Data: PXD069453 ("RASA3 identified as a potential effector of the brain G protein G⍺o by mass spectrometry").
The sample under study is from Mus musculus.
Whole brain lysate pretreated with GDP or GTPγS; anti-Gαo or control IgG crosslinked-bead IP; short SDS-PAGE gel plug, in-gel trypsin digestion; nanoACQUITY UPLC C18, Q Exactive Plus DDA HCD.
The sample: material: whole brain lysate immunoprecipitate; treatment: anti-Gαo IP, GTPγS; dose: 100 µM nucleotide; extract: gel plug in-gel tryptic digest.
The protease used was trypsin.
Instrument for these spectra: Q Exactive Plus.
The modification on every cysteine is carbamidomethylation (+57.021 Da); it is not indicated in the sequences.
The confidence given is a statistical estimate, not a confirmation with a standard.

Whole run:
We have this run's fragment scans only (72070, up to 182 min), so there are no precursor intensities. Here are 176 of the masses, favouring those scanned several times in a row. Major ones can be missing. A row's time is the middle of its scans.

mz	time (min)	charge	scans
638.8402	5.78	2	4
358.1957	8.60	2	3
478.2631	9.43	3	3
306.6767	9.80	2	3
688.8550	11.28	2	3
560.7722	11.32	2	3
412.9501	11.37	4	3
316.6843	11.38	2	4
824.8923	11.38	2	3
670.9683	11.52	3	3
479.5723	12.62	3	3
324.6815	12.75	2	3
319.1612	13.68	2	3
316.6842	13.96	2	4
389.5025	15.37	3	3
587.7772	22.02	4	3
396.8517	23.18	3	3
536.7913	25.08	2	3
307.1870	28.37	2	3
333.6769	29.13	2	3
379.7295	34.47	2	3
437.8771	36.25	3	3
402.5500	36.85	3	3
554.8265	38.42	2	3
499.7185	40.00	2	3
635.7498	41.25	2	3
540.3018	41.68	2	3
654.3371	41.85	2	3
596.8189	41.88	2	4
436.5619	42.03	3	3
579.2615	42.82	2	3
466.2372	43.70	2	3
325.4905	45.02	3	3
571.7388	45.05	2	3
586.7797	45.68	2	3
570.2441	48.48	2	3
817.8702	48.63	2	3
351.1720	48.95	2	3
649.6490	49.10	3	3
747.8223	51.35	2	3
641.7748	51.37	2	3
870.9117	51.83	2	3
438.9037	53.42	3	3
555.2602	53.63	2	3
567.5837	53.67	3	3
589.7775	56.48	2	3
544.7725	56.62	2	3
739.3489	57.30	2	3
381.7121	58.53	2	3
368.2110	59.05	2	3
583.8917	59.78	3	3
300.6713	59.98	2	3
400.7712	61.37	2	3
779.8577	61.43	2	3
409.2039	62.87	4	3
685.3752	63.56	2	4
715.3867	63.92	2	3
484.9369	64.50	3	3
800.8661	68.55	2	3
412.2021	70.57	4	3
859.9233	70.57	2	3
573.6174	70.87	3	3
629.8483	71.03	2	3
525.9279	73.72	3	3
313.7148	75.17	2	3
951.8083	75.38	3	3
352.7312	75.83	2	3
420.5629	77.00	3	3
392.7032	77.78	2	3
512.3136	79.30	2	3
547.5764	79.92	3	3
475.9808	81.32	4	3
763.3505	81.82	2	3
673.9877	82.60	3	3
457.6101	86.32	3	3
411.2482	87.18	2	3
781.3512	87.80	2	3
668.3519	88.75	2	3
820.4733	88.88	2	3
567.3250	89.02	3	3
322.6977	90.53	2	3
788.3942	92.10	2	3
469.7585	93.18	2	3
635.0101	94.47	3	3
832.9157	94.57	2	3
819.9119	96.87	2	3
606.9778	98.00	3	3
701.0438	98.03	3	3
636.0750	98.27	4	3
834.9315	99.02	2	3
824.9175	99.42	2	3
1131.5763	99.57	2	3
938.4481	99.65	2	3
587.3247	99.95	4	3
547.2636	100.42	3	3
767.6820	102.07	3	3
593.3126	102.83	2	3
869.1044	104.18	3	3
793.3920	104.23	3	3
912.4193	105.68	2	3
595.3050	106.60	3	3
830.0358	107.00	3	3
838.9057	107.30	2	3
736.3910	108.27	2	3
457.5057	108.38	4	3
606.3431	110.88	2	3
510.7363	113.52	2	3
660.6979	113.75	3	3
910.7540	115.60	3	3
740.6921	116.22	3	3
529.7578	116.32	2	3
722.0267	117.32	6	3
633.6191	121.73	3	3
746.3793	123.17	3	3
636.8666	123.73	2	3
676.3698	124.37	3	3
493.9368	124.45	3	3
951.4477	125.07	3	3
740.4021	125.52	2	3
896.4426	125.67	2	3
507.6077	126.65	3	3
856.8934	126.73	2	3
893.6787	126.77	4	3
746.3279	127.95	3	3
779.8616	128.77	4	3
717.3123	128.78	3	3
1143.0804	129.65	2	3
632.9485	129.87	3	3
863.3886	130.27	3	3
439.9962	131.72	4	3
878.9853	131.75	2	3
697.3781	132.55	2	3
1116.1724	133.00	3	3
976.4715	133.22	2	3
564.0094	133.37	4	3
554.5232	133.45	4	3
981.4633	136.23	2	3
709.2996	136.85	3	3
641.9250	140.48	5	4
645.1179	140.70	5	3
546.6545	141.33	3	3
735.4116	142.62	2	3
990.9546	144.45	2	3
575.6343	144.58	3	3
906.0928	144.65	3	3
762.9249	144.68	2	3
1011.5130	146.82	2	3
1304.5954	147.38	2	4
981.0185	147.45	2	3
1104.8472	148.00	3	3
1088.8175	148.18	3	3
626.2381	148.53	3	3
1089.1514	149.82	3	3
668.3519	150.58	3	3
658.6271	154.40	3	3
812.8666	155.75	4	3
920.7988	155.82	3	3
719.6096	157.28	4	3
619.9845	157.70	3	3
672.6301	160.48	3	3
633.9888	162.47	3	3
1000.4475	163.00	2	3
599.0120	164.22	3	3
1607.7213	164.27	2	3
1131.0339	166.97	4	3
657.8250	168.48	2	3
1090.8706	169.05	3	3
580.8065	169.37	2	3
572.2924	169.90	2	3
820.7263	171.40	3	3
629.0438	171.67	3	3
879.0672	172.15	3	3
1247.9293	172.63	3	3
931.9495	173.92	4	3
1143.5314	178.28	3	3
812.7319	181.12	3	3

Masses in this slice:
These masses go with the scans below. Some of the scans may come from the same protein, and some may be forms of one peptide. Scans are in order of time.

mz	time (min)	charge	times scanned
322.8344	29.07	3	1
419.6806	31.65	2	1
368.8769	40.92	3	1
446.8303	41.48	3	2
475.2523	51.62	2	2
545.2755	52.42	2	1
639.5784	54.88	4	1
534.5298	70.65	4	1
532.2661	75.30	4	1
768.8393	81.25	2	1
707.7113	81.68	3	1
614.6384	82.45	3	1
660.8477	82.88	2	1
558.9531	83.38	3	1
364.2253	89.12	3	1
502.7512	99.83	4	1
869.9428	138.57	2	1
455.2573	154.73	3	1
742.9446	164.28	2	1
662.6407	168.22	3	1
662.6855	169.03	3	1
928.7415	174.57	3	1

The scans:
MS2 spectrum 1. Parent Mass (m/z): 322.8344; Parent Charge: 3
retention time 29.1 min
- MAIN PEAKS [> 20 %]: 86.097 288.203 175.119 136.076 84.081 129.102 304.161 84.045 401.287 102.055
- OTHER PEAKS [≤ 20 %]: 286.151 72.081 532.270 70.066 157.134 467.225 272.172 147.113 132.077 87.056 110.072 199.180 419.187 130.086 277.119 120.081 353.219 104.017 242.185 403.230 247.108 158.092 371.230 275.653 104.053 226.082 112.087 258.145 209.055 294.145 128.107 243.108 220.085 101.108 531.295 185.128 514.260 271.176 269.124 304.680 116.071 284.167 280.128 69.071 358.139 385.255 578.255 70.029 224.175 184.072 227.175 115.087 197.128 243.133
Ions assigned: y1 175.119, y2 304.161, y3 467.225, b2 242.185, b3 371.230, y1-17 158.092, y2-18 286.151, y4-18 578.255, b2-18 224.175, b3-18 353.219, a1 101.108, immonium E-18 84.045, immonium K-17 84.081, immonium L/I 86.097, immonium E 102.055, immonium R-17 112.087, immonium Y 136.076
Shortlist:
#1 KLEEYER (0.95)

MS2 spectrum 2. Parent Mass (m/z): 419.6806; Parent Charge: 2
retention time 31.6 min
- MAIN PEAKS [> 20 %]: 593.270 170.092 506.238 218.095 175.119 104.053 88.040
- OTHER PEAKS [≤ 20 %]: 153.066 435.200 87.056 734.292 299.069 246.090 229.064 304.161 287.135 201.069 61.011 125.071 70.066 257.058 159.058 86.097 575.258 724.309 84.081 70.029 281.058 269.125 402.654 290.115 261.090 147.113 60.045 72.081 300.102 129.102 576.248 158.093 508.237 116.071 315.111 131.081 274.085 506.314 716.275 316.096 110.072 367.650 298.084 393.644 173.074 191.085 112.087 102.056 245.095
Ions assigned: y1 175.119, y2 304.161, y3 435.200, y4 506.238, y5 593.270, y6 724.309, b2 246.090, y1-17 158.093, y2-17 287.135, y5-18 575.258, y5-17 576.248, b2-17 229.064, b3-18 315.111, b3-17 316.096, a1 87.056, a2 218.095, internal ME 261.090, internal MSA 290.115, immonium S 60.045, immonium E 102.056, immonium M 104.053, immonium R-17 112.087
Shortlist:
#1 NMSAMER (0.99)

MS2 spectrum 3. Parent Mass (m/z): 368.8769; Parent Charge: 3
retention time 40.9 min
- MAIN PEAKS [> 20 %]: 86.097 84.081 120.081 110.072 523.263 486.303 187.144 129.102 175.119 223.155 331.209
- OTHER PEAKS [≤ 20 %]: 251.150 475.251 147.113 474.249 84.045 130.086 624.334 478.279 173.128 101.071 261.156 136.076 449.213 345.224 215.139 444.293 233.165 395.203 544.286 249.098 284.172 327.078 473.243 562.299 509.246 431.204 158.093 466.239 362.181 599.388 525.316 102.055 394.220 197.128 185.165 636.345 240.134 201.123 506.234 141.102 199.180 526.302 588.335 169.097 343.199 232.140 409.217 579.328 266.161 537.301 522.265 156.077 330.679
Ions assigned: y1 175.119, y3 331.209, y4 478.279, y5 579.328, y6 636.345, b6 526.302, y1-17 158.093, y5-17 562.299, immonium K-17 84.081, immonium F 120.081
Shortlist:
#1 KPAATGTFGVR (0.99)

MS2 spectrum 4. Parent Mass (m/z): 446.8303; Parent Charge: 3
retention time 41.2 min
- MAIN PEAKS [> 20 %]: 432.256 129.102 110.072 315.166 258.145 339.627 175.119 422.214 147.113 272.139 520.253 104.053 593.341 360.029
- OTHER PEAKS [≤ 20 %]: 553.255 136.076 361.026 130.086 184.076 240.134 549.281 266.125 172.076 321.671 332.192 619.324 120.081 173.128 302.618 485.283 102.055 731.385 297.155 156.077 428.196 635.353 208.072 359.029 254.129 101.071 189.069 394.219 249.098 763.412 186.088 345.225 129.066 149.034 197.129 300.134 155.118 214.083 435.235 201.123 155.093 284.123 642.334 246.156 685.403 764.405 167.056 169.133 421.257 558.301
Ions assigned: none made
Shortlist: unassigned

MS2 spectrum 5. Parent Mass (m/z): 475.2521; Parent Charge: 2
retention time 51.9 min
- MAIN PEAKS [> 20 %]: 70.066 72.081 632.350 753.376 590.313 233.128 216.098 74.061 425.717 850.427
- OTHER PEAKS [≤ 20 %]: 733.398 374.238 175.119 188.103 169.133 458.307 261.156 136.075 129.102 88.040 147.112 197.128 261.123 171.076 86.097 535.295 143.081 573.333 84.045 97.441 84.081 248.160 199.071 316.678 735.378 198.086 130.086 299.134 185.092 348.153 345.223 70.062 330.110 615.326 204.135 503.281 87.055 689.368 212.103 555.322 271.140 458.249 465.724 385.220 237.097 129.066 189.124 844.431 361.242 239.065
Ions assigned: y1 147.112, y2 204.135, y3 261.156, y4 374.238, y5 503.281, y6 590.313, y7 753.376, y8 850.427, y8^2 425.717, b2 197.128, y1-18 129.102, y1-17 130.086, a2 169.133, internal PY-28 233.128, internal PY 261.123, internal PYS 348.153, immonium P 70.066, immonium V 72.081, immonium E-18 84.045, immonium K-17 84.081, immonium L/I 86.097, immonium Y 136.075
Shortlist:
#1 VPYSELGGK (0.99)

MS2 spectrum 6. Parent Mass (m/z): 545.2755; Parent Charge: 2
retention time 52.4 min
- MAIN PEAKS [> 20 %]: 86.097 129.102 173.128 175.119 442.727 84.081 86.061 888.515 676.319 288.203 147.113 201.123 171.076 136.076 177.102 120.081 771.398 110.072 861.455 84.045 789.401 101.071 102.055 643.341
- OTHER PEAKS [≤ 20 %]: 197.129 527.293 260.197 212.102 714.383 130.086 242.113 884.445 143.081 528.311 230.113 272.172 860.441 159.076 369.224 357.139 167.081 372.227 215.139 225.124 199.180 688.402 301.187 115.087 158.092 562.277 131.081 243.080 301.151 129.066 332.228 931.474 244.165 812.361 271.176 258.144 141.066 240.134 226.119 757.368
Ions assigned: y1 175.119, y4 562.277, y5 676.319, y6 789.401, y7 860.441, y8 931.474, b2 159.076, b3 230.113, b4 301.151, y1-17 158.092, b2-18 141.066, b3-18 212.102, a2 131.081, immonium L/I 86.097
Shortlist:
#1 ASAALNCLNR (0.98)

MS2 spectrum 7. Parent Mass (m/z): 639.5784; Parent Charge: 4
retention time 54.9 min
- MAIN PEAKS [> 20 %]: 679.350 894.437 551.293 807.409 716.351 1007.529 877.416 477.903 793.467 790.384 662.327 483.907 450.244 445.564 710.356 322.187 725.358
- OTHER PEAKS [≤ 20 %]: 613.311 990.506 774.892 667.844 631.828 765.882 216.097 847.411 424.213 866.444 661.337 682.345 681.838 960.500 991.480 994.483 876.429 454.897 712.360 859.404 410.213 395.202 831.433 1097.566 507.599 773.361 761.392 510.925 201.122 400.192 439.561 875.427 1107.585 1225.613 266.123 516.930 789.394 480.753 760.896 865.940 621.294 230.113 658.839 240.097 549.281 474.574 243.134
Ions assigned: y2 322.187, y3 450.244, y4 551.293, y5 679.350, y6 807.409, y7 894.437, y8 1007.529, b3 400.192, b6 710.356, b7 847.411, b7^2 424.213, b8 960.500, b8^2 480.753, b9 1097.566, b9^2 549.281, b10 1225.613, b10^2 613.311, b11^2 681.838, b11^3 454.897, b12^2 725.358, b12^3 483.907, b13^2 774.892, b13^3 516.930, b14^2 831.433, y5-18 661.337, y5-17 662.327, y6-18 789.394, y6-17 790.384, y6-18^2 395.202, y7-18 876.429, y7-17 877.416, y8-17 990.506, b12-18^2 716.351, b13-18^2 765.882, b15-18^2 865.940, a2 216.097, internal LS 201.122, internal QT 230.113, internal HQ 266.123, b11^2 iso1 682.345, b15-18^2 iso1 866.444
Shortlist:
#1 DQRPVNHLHQHSVLSQQTQFR (0.99)

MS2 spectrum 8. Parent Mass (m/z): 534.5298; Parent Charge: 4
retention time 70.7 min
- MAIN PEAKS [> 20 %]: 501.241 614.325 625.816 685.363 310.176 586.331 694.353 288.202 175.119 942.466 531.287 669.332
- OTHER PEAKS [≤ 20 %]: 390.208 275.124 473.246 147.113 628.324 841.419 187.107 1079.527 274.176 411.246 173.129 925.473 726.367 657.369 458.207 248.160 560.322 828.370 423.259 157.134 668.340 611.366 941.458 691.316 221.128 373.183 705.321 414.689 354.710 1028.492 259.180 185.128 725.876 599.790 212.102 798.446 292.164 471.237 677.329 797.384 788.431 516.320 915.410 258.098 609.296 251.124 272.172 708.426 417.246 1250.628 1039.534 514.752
Ions assigned: y1 147.113, y2 310.176, y3 423.259, y4 560.322, y6 788.431, y8 1039.534, y10 1250.628, y10^2 625.816, y11^2 669.332, y12^2 725.876, b3 373.183, b4 501.241, b4^2 251.124, b5 614.325, b6 685.363, b7 798.446, y2-18 292.164, b6-17 668.340, a4 473.246, a5 586.331, a6 657.369, internal IA-28 157.134, internal IA 185.128, internal PN 212.102, internal PNNHEV 691.316
Shortlist:
#1 DRTQIALSPNNHEVHIYK (0.99)

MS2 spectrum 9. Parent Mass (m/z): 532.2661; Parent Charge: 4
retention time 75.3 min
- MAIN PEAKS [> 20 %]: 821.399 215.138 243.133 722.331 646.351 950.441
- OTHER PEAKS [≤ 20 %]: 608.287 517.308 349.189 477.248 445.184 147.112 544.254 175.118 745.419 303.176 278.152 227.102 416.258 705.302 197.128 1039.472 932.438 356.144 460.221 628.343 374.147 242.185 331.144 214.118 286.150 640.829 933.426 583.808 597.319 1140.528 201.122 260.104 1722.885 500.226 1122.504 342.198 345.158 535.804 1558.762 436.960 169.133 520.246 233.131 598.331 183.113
Ions assigned: none made
Shortlist: unidentified
A peptide near this m/z would explain some peaks: LEVNMQAMK, 2+, precursor 532.27. Ions: y1 147.112, b2 243.133, y2 278.152, y3 349.189, y4 477.248, y5 608.287, y6 722.331, y7 821.399, y8 950.441

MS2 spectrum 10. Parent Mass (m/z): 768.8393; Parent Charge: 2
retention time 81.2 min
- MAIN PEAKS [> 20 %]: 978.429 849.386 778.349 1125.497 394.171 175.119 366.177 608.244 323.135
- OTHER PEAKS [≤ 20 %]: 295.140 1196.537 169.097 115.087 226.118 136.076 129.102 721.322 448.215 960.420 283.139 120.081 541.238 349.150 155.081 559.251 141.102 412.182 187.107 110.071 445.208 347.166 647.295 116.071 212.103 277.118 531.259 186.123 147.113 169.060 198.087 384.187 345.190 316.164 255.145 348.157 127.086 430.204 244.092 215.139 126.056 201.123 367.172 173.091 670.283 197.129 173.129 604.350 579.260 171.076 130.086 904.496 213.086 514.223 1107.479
Ions assigned: y1 175.119, y3 347.166, y4 448.215, y5 608.244, y6 721.322, y7 778.349, y8 849.386, y9 978.429, y10 1125.497, y11 1196.537, y12^2 647.295, b3 244.092, b5 412.182, b6 559.251, y4-18 430.204, y9-18 960.420, y10-18 1107.479, b2-18 169.060, b4-18 323.135, b5-18 394.171, b6-18 541.238, b7-18 670.283, a5 384.187, a6 531.259, internal GP-28 127.086, internal PA-28 141.102, internal GP 155.081, internal PA 169.097, internal GGP 212.103, internal GPA 226.118, internal FE 277.118, internal GGPA 283.139, internal PAF 316.164, internal AFE 348.157, internal PAFE 445.208, immonium F 120.081
Shortlist:
#1 EGGPAFEAGLCTGDR (0.99)

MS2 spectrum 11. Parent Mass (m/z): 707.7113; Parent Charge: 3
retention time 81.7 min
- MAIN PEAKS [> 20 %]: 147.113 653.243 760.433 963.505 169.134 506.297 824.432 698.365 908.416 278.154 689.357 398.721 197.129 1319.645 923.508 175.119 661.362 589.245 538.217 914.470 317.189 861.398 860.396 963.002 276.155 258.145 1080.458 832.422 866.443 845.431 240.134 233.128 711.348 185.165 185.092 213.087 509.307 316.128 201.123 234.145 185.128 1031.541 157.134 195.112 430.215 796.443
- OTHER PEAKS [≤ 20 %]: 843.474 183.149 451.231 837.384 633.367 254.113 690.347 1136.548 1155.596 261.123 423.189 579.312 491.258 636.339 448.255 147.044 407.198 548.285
Ions assigned: y1 147.113, y2 278.154, y6 636.339, y8^2 451.231, y12 1319.645, y17^2 914.470, y18^2 963.002, b2 197.129, a2 169.134, y18^2 iso1 963.505
Shortlist:
#1 VPPPPVSKPSFSQHSLASMK (0.90)

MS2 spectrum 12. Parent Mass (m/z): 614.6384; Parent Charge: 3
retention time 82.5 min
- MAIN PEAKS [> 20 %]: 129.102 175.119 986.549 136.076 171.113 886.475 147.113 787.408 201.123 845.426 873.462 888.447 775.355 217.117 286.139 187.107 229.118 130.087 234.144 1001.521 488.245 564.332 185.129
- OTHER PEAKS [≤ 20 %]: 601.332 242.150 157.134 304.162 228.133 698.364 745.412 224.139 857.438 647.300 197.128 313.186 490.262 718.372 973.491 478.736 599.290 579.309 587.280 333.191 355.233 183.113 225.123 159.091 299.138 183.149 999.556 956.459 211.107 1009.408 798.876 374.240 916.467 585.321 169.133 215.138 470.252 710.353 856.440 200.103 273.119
Ions assigned: none made
Shortlist: no peptide assigned

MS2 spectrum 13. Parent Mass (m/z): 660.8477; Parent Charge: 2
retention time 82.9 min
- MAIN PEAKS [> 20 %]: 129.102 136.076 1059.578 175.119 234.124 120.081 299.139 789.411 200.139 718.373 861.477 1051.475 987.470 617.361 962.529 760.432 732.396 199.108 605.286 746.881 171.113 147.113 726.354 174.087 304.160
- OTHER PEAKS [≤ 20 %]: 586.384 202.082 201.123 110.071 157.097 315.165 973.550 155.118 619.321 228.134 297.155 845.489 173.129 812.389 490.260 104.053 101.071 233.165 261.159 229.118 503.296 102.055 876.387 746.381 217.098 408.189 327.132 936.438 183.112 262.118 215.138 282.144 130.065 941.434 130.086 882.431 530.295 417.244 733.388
Ions assigned: y1 175.119, y4 503.296, y7 760.432, y8 861.477, y9 962.529, y10 1059.578, y10^2 530.295, b2 262.118, a2 234.124, immonium Q 101.071, immonium F 120.081
Shortlist:
#1 NFPTTTGVSLQR (0.99)

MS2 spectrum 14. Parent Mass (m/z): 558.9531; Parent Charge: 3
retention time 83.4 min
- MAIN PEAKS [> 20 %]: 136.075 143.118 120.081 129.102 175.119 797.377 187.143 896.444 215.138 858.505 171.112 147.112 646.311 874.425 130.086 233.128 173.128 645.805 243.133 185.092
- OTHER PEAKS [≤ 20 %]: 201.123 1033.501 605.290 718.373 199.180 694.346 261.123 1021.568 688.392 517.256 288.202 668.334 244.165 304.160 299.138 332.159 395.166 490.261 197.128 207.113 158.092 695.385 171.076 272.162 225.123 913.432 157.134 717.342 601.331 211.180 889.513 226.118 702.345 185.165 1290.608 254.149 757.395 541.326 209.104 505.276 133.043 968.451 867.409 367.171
Ions assigned: y1 175.119, y5 505.276, y6 668.334, y7 797.377, y8 896.444, y9 1033.501, y9^2 517.256, y12 1290.608, y12^2 645.805, y13^2 702.345, b2 171.112, b3 272.162, y1-17 158.092, b3-18 254.149, a2 143.118, a3 244.165, internal N[+0.9840]AAH 395.166, immonium Y 136.075, y12^2 iso1 646.311
Shortlist:
#1 GITIN[+0.9840]AAHVEYSTAAR (0.95)

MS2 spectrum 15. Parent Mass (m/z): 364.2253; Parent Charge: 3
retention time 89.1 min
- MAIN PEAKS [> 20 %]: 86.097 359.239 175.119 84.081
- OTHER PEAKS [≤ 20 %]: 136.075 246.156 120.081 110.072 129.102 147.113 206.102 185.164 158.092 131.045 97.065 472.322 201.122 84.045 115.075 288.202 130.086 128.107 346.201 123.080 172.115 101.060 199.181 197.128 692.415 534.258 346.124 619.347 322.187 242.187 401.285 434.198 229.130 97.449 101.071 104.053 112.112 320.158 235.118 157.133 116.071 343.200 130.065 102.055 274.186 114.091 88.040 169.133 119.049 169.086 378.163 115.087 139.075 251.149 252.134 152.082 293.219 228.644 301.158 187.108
Ions assigned: y1 175.119, y2 246.156, y3 359.239, y4 472.322, b2 242.187, b4^2 228.644, b5 619.347, y1-17 158.092, y2-17 229.130, internal VDY 378.163, immonium K-17 84.081, immonium L/I 86.097, immonium D 88.040, immonium Y 136.075
Shortlist:
#1 LKVDYLIAR (0.99)

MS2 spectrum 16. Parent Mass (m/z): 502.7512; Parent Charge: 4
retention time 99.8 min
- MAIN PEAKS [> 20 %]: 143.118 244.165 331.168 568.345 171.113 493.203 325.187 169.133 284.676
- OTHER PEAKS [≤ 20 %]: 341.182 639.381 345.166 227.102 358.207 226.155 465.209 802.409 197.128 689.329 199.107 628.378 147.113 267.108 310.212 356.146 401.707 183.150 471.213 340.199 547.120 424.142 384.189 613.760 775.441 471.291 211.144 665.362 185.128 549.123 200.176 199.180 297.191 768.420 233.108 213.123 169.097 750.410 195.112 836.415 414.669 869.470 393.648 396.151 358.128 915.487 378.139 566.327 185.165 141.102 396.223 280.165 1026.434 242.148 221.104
Ions assigned: y1 147.113, y2 244.165, y3^2 171.113, y7^2 358.207, y2-18 226.155, b3-64 310.212, a2 199.180
Shortlist:
#1 ILM[+15.9949]DRTQTCTGSSLSPPK (0.90)

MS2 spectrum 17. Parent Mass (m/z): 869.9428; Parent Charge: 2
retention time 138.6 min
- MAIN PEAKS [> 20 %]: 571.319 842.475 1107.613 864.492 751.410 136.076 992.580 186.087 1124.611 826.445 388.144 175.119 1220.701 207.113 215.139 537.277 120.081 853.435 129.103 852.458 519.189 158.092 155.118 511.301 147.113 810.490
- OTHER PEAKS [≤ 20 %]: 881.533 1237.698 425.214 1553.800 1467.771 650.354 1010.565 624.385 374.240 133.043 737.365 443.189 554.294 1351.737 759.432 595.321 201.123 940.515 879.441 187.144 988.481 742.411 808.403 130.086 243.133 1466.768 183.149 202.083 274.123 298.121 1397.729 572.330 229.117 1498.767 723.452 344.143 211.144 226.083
Ions assigned: y1 175.119, y4 537.277, y5 650.354, y6 751.410, y7 864.492, y8 992.580, y9 1107.613, y10 1220.701, y11 1351.737, y12 1466.768, y13 1553.800, b2 186.087, b4 388.144, b5 519.189, b9 988.481, a2 158.092, immonium F 120.081, y12 iso1 1467.771
Shortlist:
#1 NASDMIDKLTLTFNR (0.99)

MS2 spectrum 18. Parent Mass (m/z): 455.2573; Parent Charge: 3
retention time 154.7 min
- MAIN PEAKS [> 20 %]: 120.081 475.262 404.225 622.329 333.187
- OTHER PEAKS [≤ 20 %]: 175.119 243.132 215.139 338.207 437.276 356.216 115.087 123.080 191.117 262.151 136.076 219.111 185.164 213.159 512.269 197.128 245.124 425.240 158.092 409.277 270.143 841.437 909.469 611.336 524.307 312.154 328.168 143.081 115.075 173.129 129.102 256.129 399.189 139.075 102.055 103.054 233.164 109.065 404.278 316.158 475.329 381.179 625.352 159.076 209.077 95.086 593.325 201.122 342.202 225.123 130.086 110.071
Ions assigned: y1 175.119, y2 262.151, y3 333.187, y4 404.225, y5 475.262, y6 622.329, y9 909.469, b2 243.132, b3 356.216, y1-17 158.092, y2-17 245.124, y3-17 316.158, b2-18 225.123, b3-18 338.207, b4-18 437.276, b5-18 524.307, b6-18 611.336, a1 102.055, a2 215.139, internal AA-28 115.087, internal AA 143.081, internal AS 159.076, internal SI-28 173.129, internal LV-28 185.164, internal FA-28 191.117, internal SI 201.122, internal LV 213.159, internal FA 219.111, immonium F 120.081
Shortlist:
#1 ELLVSSIFAAASR (0.99)

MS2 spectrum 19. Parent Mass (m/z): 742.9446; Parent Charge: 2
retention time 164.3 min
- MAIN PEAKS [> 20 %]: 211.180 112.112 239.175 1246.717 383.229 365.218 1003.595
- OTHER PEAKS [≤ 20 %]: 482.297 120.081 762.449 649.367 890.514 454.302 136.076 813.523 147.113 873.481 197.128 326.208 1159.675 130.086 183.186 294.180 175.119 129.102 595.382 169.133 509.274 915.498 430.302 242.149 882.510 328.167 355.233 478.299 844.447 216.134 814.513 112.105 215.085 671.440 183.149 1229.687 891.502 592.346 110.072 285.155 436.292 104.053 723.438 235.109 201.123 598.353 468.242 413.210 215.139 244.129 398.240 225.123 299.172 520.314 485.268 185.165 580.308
Ions assigned: none made
Shortlist: not identified

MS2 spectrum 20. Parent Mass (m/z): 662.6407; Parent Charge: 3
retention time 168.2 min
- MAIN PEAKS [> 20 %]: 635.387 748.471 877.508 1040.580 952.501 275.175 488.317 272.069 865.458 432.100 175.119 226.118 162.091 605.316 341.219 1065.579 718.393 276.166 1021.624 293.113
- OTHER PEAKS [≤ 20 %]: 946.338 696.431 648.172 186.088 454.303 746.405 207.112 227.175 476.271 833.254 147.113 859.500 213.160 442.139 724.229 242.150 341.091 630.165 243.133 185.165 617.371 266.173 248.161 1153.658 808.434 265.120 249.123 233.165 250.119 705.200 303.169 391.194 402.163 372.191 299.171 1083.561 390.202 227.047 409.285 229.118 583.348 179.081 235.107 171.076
Ions assigned: y1 175.119, y4 488.317, y5 635.387, y6 748.471, y7 877.508, y8 1040.580, y9 1153.658, b2 272.069, b3 432.100, b5 648.172, b6 705.200, b7 833.254, b8 946.338, y5-18 617.371, y7-18 859.500, b5-18 630.165, internal GQ 186.088, internal FS-28 207.112, internal LI 227.175, internal FS 235.107, internal QI 242.150, internal EI 243.133, internal YE-28 265.120, internal YE 293.113, internal GQI 299.171, internal EIF-18 372.191, internal EIF 390.202, internal TDGQ 402.163
Shortlist:
#1 CQ[-17.0265]CTDGQIYEIFSLIR (0.75)

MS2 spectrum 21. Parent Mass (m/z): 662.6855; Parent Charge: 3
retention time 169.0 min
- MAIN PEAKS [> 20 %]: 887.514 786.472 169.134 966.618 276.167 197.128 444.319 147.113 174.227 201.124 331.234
Ions assigned: y1 147.113, y3 331.234, y4 444.319, y7 786.472, y8 887.514, b2 201.124, internal PV-28 169.134, internal PV 197.128
Shortlist:
#1 ISPVMEAEELTNDILAIK (0.90)

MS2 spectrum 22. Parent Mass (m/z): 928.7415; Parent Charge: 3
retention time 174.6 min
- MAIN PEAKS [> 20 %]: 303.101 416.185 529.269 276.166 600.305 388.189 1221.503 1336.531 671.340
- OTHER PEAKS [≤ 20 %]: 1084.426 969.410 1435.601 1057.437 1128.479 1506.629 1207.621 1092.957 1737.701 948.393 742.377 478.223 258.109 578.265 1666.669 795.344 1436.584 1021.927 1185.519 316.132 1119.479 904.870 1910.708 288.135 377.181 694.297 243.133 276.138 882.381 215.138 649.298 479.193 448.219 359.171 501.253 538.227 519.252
Ions assigned: y2 276.166, y4 478.223, y6 694.297, y7 795.344, y8 882.381, y9 969.410, y10 1084.426, y11 1221.503, y12 1336.531, y13 1435.601, y14 1506.629, y15 1666.669, y16 1737.701, y17^2 904.870, y18^2 948.393, y19^2 1021.927, y20^2 1057.437, y21^2 1092.957, y22^2 1128.479, b2 303.101, b3 416.185, b4 529.269, b5 600.305, b6 671.340, b7 742.377, y22-18^2 1119.479, a3 388.189, internal EL-28 215.138, internal EL 243.133, internal AAFS 377.181
Shortlist:
#1 [+42.0106]-MELLAAAFSAACAVDHDSSTSESDTR (0.99)

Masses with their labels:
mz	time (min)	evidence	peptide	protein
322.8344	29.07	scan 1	KLEEYER	Syngap1
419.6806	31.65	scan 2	NMSAMER	Arpc1a
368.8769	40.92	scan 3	KPAATGTFGVR	Arhgap21
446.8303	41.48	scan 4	no label	-
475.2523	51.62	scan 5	VPYSELGGK	Syt1
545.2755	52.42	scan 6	ASAALNCLNR	Rictor
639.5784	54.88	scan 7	DQRPVNHLHQHSVLSQQTQFR	Arhgap21
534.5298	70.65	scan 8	DRTQIALSPNNHEVHIYK	Arpc1a
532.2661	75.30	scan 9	no label	-
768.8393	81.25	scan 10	EGGPAFEAGLCTGDR	Arhgap21
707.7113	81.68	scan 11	VPPPPVSKPSFSQHSLASMK	Arhgap21
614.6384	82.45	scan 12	no label	-
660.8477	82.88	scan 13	NFPTTTGVSLQR	Arhgap21
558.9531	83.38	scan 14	GITIN[+0.9840]AAHVEYSTAAR	Tufm
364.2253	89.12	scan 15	LKVDYLIAR	Rictor
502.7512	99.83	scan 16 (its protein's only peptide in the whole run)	ILM[+15.9949]DRTQTCTGSSLSPPK	Trim8 (rests on one peptide)
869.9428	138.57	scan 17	NASDMIDKLTLTFNR	Atp5f1c
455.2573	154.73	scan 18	ELLVSSIFAAASR	Arhgap21
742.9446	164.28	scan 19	no label	-
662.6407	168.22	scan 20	CQ[-17.0265]CTDGQIYEIFSLIR (uncertain)	Dpysl4, if the peptide is right
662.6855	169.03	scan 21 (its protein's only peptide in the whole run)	ISPVMEAEELTNDILAIK	Arap2 (rests on one peptide)
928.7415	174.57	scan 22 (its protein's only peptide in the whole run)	[+42.0106]-MELLAAAFSAACAVDHDSSTSESDTR	Ngef (rests on one peptide)

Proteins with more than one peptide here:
- Scans 2 and 8: 2 peptides of Actin-related protein 2/3 complex subunit 1A (Arpc1a, Q9R0Q6). These scans cover residues 19-36 and 296-302 of its 370 residues.
- Scans 3, 7, 10, 11, 13 and 18: 6 peptides of Rho GTPase-activating protein 21 (Arhgap21, Q6DFV3). These scans cover residues 115-129, 592-603, 622-662, 1132-1142 and 1401-1413 of its 1945 residues.
- Scans 6 and 15: 2 peptides of Rapamycin-insensitive companion of mTOR (Rictor, Q6QI06). These scans cover residues 123-131 and 469-478 of its 1708 residues.